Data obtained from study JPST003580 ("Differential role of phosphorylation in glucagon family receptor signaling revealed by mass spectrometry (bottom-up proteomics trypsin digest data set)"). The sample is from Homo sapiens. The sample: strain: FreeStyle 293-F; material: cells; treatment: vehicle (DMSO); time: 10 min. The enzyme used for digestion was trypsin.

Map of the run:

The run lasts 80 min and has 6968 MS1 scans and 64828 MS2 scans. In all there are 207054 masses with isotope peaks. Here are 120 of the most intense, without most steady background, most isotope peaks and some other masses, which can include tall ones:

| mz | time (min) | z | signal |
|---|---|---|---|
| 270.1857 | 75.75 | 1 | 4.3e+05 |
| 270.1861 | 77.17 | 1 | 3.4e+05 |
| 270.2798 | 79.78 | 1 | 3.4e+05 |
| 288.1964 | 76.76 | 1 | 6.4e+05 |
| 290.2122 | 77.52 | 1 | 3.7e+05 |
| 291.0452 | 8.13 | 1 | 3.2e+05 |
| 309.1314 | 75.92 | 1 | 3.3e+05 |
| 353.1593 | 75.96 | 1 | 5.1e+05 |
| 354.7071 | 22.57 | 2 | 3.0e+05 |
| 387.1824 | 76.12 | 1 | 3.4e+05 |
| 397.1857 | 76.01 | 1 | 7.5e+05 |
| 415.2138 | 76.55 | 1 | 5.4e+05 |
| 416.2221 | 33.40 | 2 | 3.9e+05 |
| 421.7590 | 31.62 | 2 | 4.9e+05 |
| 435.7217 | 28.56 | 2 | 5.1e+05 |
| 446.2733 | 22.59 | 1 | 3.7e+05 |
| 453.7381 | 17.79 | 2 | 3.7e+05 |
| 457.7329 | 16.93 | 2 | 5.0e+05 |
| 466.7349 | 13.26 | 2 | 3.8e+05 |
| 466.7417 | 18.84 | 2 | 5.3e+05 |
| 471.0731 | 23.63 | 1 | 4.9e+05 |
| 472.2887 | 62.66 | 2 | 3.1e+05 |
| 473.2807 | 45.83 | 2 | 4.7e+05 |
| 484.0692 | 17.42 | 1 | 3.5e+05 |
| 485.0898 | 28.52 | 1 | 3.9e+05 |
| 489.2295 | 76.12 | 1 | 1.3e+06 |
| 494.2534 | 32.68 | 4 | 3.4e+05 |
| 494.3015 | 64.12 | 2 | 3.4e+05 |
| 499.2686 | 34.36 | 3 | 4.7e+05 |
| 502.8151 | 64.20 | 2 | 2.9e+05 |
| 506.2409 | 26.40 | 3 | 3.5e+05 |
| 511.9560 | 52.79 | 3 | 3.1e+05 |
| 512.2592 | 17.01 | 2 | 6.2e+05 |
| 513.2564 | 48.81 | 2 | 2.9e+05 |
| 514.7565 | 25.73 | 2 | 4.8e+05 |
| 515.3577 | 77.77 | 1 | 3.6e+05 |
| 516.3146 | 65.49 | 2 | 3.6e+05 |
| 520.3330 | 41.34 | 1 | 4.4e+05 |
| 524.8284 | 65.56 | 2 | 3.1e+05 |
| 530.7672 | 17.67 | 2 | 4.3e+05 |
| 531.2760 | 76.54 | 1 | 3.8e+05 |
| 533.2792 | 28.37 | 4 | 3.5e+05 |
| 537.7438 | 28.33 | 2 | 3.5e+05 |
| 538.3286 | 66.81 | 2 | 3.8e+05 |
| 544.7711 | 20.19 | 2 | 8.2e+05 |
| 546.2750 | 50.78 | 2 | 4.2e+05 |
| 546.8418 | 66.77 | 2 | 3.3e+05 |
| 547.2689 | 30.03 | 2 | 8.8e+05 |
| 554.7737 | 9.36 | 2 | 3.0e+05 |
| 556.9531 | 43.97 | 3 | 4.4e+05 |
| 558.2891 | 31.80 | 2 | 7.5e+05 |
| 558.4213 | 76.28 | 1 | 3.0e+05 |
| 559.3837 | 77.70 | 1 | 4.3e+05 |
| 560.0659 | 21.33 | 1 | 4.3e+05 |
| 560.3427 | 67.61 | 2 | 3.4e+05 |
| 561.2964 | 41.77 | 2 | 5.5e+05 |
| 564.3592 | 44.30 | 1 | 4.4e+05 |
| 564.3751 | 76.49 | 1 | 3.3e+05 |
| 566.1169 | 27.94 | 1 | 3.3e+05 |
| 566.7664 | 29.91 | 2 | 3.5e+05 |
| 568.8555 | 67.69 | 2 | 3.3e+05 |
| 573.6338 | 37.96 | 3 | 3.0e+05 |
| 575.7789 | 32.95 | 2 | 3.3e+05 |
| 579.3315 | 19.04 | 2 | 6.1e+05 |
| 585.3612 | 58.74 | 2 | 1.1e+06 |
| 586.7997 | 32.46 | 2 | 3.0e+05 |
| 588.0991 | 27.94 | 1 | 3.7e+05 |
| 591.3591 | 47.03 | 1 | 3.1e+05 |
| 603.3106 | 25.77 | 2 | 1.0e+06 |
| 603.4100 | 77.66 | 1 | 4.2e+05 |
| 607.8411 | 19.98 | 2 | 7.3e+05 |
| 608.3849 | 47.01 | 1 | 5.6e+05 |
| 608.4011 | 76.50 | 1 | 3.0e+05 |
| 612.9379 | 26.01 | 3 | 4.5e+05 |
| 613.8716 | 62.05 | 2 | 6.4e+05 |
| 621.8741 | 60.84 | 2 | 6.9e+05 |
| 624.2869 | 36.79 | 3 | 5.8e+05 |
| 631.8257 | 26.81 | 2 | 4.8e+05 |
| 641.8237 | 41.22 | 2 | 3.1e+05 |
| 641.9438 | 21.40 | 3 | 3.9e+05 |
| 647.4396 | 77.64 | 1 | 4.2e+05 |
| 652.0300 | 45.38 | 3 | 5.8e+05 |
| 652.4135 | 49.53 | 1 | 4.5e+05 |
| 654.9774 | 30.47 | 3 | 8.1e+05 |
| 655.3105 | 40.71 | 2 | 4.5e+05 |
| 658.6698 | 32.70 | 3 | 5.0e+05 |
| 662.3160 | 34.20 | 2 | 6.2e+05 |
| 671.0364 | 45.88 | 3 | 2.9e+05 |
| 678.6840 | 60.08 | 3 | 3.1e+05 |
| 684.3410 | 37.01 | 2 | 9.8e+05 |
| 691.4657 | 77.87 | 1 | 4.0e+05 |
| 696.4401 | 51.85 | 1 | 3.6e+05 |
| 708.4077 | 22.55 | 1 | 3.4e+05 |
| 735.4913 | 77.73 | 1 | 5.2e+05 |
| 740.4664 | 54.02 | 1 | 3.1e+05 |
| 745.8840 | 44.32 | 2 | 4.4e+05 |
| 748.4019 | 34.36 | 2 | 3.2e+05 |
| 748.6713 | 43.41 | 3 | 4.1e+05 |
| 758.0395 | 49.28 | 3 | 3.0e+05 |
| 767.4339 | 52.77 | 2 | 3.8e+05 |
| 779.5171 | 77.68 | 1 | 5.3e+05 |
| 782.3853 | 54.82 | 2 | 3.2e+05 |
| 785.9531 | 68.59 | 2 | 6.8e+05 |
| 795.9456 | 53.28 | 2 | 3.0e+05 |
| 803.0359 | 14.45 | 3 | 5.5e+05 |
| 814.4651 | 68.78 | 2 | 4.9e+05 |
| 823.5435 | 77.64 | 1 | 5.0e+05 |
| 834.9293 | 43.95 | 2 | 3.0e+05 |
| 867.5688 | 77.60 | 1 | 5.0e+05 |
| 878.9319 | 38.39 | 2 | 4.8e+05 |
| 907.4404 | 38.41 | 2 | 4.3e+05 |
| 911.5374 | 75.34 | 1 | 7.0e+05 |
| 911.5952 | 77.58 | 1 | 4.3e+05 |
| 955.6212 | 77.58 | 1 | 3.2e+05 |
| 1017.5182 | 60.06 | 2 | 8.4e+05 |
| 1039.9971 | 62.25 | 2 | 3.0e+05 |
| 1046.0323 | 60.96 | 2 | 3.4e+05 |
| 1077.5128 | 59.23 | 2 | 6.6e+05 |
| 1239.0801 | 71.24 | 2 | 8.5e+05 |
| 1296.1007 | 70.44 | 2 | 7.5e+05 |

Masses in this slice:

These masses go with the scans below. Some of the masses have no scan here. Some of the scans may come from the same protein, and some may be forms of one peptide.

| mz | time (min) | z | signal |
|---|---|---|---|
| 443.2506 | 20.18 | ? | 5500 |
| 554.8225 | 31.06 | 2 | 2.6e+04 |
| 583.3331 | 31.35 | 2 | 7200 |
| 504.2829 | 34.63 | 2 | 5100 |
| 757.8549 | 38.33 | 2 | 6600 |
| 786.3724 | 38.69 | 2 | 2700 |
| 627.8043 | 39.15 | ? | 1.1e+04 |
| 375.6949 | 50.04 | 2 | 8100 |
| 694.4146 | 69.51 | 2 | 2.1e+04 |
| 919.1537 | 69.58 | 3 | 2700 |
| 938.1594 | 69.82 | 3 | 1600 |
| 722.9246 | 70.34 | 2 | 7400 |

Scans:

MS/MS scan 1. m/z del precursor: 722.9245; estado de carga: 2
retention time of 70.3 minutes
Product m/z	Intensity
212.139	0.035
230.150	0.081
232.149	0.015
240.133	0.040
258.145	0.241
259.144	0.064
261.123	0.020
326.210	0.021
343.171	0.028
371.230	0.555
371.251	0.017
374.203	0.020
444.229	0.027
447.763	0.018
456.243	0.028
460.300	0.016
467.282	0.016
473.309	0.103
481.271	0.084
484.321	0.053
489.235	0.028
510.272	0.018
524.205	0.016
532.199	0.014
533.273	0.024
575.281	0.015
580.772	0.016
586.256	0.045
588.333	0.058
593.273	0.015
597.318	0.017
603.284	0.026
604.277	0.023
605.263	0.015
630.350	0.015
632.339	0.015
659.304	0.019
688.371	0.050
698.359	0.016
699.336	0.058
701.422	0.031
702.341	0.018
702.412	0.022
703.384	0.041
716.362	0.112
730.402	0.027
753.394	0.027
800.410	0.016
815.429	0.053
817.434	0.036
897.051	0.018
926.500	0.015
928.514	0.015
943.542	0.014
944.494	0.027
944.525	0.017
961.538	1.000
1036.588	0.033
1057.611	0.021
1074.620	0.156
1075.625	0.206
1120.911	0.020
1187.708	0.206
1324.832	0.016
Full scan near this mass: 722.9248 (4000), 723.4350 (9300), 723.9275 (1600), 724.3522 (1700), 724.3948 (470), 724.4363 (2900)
Peptide: [+57.0215]-SLLIPYLDNLVK
Confidence: fair, 70%
Protein: Importin-5 (IPO5, O00410), if the peptide is right
Ion assignments: 473.31 y4; 588.33 y5; 701.42 y6; 961.54 y8; 481.27 y8++; 1074.62 y9; 1187.71 y10; 258.15 b2; 371.23 b3; 240.13 b2-H2O; 230.15 a2; 261.12 int(PY); 456.24 int(LDNL); 489.24 int(PYLD); 716.36 int(PYLDNL); 1075.63 y9 13C

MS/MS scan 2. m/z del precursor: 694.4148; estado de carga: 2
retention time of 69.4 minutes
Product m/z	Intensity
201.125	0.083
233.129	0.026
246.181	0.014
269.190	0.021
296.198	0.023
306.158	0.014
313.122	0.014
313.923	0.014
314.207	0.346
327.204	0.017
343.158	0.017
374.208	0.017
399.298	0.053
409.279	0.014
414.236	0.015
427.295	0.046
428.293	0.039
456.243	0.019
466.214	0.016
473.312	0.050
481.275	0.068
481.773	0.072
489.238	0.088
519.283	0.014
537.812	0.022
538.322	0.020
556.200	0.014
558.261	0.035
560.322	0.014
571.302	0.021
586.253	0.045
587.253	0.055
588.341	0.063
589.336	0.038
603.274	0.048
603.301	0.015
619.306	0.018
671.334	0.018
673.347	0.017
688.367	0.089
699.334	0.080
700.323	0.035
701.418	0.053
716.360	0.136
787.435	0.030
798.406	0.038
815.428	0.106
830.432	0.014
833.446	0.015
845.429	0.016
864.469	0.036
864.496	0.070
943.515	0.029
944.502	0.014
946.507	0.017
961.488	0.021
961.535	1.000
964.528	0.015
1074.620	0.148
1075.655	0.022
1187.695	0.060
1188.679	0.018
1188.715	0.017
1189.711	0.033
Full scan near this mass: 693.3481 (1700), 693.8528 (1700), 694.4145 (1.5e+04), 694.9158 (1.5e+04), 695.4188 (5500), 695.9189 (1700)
Peptide: SLLIPYLDNLVK
Confidence: firm, 99%
Protein: Importin-5 (IPO5, O00410)
Ion assignments: 246.18 y2; 473.31 y4; 588.34 y5; 701.42 y6; 864.47 y7; 961.54 y8; 481.28 y8++; 1074.62 y9; 537.81 y9++; 1187.70 y10; 201.13 b2; 314.21 b3; 427.30 b4; 571.30 y5-NH3; 943.52 y8-H2O; 944.50 y8-NH3; 296.20 b3-H2O; 409.28 b4-H2O; 399.30 a4; 327.20 int(NLV); 374.21 int(IPY); 456.24 int(LDNL); 489.24 int(PYLD); 603.27 int(PYLDN); 716.36 int(PYLDNL); 481.77 y8++ 13C

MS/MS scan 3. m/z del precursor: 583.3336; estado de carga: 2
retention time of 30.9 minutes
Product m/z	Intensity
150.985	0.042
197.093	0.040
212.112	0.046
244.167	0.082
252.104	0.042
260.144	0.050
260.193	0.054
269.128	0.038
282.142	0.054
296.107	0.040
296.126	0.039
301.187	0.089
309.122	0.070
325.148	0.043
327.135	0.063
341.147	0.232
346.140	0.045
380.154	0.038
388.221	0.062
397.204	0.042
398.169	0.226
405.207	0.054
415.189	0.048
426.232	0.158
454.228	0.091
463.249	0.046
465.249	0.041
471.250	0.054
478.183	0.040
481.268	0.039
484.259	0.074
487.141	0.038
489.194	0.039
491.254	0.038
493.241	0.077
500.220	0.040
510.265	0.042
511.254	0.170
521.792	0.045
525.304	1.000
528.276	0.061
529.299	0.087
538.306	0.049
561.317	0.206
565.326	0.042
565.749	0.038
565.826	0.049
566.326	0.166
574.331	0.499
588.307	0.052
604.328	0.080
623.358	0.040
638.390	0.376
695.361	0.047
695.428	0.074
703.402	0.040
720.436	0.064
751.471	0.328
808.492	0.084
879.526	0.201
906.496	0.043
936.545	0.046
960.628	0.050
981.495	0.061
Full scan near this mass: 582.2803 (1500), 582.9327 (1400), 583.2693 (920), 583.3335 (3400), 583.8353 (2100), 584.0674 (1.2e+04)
Peptide: [+57.0215]-QTGAILPPSPK
Confidence: tentative, 40%
Protein: Lipoamide acyltransferase component of branched-chain alpha-keto acid dehydrogenase complex, mitochondrial (DBT, P11182), if the peptide is right
Ion assignments: 244.17 y2; 525.30 y5; 638.39 y6; 751.47 y7; 879.53 y9; 415.19 b4; 528.28 b5; 269.13 b2-H2O; 327.14 b3-NH3; 398.17 b4-NH3; 510.27 b5-H2O; 511.25 b5-NH3; 623.36 b6-H2O; 574.33 precursor-H2O++

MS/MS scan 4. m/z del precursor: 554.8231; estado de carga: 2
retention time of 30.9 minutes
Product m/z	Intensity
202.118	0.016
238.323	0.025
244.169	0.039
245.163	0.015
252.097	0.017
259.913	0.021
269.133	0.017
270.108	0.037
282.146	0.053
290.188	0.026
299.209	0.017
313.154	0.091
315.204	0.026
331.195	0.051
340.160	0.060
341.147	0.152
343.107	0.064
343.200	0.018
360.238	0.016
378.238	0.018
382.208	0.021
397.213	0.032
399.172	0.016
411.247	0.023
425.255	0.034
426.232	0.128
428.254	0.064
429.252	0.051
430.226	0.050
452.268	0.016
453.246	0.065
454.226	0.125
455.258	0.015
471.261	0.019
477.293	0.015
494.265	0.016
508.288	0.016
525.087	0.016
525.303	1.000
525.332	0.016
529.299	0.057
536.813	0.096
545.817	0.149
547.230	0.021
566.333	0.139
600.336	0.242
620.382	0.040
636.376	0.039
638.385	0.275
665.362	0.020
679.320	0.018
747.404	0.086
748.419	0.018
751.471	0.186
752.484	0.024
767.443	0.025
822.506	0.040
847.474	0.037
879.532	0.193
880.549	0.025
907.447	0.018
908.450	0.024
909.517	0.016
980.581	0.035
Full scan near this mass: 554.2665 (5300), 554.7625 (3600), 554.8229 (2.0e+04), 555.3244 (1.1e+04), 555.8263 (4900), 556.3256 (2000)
Peptide: QTGAILPPSPK
Confidence: firm, 99%
Protein: Lipoamide acyltransferase component of branched-chain alpha-keto acid dehydrogenase complex, mitochondrial (DBT, P11182)
Ion assignments: 244.17 y2; 331.20 y3; 428.25 y4; 525.30 y5; 638.39 y6; 751.47 y7; 822.51 y8; 879.53 y9; 980.58 y10; 471.26 b5; 620.38 y6-H2O; 270.11 b3-NH3; 340.16 b4-H2O; 341.15 b4-NH3; 453.25 b5-H2O; 454.23 b5-NH3; 566.33 b6-H2O; 847.47 b9-H2O; 202.12 a2; 545.82 precursor-H2O++; 282.15 int(PPS); 343.20 int(TGAI)

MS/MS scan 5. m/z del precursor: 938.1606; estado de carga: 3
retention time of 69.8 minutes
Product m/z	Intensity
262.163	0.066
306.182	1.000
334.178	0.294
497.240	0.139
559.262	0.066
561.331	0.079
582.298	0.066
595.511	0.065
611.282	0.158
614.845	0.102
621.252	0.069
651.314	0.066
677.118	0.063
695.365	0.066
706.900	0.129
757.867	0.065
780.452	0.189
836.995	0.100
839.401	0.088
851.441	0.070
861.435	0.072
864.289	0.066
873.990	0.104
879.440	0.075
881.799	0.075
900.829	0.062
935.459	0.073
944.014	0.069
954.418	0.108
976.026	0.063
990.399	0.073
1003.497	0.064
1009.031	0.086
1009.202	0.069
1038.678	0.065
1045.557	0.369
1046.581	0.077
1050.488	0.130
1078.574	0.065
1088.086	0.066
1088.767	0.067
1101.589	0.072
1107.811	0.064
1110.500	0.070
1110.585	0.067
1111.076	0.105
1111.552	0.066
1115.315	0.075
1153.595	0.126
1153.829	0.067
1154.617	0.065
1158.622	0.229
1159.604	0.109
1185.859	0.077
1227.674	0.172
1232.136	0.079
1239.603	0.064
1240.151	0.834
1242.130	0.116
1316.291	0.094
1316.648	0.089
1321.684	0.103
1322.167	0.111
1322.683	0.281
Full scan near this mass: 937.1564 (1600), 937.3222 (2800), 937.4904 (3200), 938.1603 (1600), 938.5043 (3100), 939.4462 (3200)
Peptide: [+57.0215]-LYYNLDDIAYVGKPLVDIETEALK
Confidence: tentative, 40%
Protein: Lipoamide acyltransferase component of branched-chain alpha-keto acid dehydrogenase complex, mitochondrial (DBT, P11182), if the peptide is right
Ion assignments: 561.33 y5; 1227.67 y11; 706.90 y13++; 1101.59 y20++; 1158.62 y21++; 1240.15 y22++; 1321.68 y23++; 334.18 b2; 497.24 b3; 611.28 b4; 839.40 b6; 954.42 b7; 1050.49 b8-NH3; 306.18 a2

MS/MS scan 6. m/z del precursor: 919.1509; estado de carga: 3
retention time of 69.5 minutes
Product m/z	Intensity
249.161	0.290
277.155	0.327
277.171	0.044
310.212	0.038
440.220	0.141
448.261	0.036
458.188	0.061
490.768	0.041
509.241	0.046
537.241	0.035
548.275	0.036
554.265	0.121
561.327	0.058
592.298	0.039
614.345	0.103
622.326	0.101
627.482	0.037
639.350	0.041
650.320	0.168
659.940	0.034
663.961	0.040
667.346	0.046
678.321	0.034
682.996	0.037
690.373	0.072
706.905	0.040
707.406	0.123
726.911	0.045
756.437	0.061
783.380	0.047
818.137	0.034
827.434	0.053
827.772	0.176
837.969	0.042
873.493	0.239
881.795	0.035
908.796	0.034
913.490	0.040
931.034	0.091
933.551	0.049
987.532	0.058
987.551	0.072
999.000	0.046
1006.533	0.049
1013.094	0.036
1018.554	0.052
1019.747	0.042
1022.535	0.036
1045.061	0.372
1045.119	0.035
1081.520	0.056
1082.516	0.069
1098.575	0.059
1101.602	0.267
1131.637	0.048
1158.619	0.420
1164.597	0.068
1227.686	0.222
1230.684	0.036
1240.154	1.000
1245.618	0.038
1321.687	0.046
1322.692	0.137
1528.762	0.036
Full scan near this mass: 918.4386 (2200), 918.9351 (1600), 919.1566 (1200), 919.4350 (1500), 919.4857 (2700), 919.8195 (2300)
Peptide: LYYNLDDIAYVGKPLVDIETEALK
Confidence: firm, 99%
Protein: Lipoamide acyltransferase component of branched-chain alpha-keto acid dehydrogenase complex, mitochondrial (DBT, P11182)
Ion assignments: 561.33 y5; 690.37 y6; 1227.69 y11; 614.35 y11++; 706.91 y13++; 756.44 y14++; 837.97 y15++; 873.49 y16++; 987.55 y18++; 1045.06 y19++; 1101.60 y20++; 1158.62 y21++; 1240.15 y22++; 1321.69 y23++; 277.16 b2; 440.22 b3; 554.27 b4; 667.35 b5; 1081.52 b9; 1528.76 b13; 537.24 b4-NH3; 650.32 b5-NH3; 249.16 a2; 639.35 a5; 913.49 precursor-NH3+++; 310.21 int(PLV); 458.19 int(NLDD); 1082.52 b9 13C

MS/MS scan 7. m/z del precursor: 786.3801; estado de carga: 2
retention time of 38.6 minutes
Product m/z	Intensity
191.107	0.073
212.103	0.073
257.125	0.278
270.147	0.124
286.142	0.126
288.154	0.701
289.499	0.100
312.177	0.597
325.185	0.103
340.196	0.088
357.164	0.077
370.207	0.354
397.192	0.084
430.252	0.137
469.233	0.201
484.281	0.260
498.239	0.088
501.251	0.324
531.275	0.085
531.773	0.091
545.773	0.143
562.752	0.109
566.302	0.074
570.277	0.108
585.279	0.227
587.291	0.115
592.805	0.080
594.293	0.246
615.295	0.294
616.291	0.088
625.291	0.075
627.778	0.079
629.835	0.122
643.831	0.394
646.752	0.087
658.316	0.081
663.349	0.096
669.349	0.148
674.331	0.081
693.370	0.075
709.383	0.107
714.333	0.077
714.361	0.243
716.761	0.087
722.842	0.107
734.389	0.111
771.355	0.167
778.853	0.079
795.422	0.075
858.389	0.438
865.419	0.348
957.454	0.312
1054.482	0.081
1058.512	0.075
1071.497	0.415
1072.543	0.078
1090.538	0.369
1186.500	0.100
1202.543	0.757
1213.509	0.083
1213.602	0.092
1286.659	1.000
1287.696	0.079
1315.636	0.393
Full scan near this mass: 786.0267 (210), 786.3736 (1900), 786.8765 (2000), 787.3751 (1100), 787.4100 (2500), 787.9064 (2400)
Peptide: [+57.0215]-AQIMNVSWSADHR
Confidence: fair, 75%
Protein: Lipoamide acyltransferase component of branched-chain alpha-keto acid dehydrogenase complex, mitochondrial (DBT, P11182), if the peptide is right
Ion assignments: 312.18 y2; 498.24 y4; 585.28 y5; 771.36 y6; 858.39 y7; 957.45 y8; 1071.50 y9; 1202.54 y10; 1315.64 y11; 658.32 y11++; 257.13 b2; 370.21 b3; 501.25 b4; 615.30 b5; 714.36 b6; 1054.48 y9-NH3

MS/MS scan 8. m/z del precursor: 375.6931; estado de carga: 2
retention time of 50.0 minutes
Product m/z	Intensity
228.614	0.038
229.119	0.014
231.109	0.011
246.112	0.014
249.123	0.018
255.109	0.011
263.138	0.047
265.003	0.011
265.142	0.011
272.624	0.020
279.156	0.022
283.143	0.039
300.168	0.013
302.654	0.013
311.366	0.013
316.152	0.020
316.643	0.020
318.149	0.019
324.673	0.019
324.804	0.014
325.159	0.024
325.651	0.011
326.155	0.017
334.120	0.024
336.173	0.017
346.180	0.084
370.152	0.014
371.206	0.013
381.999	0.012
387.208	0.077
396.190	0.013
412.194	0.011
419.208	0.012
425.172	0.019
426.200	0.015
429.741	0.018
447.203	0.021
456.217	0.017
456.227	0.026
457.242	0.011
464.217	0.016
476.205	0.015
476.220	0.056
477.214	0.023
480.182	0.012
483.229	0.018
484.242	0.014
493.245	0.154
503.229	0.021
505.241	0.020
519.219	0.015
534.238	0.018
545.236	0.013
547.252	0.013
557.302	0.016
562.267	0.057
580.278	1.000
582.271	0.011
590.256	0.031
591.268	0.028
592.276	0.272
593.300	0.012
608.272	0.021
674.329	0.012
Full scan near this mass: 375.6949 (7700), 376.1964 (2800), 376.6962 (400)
Peptide: none found

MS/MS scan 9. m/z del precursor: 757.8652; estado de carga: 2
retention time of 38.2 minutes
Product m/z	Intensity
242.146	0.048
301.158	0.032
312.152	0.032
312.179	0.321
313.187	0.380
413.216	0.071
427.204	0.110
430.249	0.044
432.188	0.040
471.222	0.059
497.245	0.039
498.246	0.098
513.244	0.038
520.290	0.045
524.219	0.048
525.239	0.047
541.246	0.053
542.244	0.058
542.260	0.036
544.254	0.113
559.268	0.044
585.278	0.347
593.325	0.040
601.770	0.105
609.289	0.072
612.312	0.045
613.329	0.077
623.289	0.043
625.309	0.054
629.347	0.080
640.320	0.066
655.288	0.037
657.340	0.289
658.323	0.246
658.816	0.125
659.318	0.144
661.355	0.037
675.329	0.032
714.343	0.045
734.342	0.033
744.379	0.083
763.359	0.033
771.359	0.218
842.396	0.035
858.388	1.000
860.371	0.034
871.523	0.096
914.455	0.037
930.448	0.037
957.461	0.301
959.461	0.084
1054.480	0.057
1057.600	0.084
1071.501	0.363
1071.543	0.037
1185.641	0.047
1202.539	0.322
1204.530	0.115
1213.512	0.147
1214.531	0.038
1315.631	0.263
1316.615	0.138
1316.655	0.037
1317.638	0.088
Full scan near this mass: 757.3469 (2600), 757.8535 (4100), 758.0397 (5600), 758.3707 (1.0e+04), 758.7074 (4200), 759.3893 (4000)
Peptide: AQIMNVSWSADHR
Confidence: firm, 99%
Protein: Lipoamide acyltransferase component of branched-chain alpha-keto acid dehydrogenase complex, mitochondrial (DBT, P11182)
Ion assignments: 312.18 y2; 427.20 y3; 498.25 y4; 585.28 y5; 771.36 y6; 858.39 y7; 957.46 y8; 1071.50 y9; 1202.54 y10; 601.77 y10++; 1315.63 y11; 658.32 y11++; 313.19 b3; 657.34 b6; 744.38 b7; 930.45 b8; 1054.48 y9-NH3; 541.25 b5-NH3; 640.32 b6-NH3; 629.35 a6; 432.19 int(SWSA)

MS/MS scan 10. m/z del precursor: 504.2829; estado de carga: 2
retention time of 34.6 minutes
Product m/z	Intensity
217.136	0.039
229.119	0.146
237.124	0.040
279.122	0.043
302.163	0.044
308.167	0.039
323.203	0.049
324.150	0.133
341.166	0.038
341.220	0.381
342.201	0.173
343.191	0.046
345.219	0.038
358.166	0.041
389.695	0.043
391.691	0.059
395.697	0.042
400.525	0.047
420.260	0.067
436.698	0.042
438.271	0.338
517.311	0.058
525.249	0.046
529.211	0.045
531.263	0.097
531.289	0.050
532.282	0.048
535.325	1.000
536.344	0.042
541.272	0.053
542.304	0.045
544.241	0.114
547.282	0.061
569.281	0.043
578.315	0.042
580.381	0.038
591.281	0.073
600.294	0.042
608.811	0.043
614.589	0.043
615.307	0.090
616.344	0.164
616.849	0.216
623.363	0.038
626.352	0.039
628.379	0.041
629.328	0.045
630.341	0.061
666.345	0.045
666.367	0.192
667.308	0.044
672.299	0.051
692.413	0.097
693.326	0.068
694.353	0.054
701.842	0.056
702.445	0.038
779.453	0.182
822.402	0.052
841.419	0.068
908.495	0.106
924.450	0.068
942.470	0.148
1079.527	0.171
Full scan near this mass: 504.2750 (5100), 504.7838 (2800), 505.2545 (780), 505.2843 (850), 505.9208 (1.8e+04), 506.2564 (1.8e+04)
Peptide: VEIMPPPPK
Confidence: firm, 99%
Protein: Lipoamide acyltransferase component of branched-chain alpha-keto acid dehydrogenase complex, mitochondrial (DBT, P11182)
Ion assignments: 341.22 y3; 438.27 y4; 535.33 y5; 666.37 y6; 779.45 y7; 908.50 y8; 229.12 b2; 342.20 b3; 420.26 y4-H2O

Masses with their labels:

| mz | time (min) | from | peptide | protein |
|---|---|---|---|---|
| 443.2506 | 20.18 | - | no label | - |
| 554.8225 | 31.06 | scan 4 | QTGAILPPSPK | DBT |
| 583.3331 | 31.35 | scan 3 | [+57.0215]-QTGAILPPSPK (only a guess) | DBT, if the peptide is right |
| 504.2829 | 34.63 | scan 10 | VEIMPPPPK | DBT |
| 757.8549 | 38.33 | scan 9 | AQIMNVSWSADHR | DBT |
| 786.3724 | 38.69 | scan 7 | [+57.0215]-AQIMNVSWSADHR (uncertain) | DBT, if the peptide is right |
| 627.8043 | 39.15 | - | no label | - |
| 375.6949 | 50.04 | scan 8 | no label | - |
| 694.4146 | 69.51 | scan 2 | SLLIPYLDNLVK | IPO5 |
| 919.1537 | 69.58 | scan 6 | LYYNLDDIAYVGKPLVDIETEALK | DBT |
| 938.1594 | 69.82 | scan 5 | [+57.0215]-LYYNLDDIAYVGKPLVDIETEALK (only a guess) | DBT, if the peptide is right |
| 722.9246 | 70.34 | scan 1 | [+57.0215]-SLLIPYLDNLVK (uncertain) | IPO5, if the peptide is right |

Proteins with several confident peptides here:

- Scans 4, 6, 9 and 10: 4 peptides of Lipoamide acyltransferase component of branched-chain alpha-keto acid dehydrogenase complex, mitochondrial (DBT, P11182). These scans cover residues 121-144, 212-231 and 441-453 of its 482 residues. Scans 3, 5 and 7 may belong here too.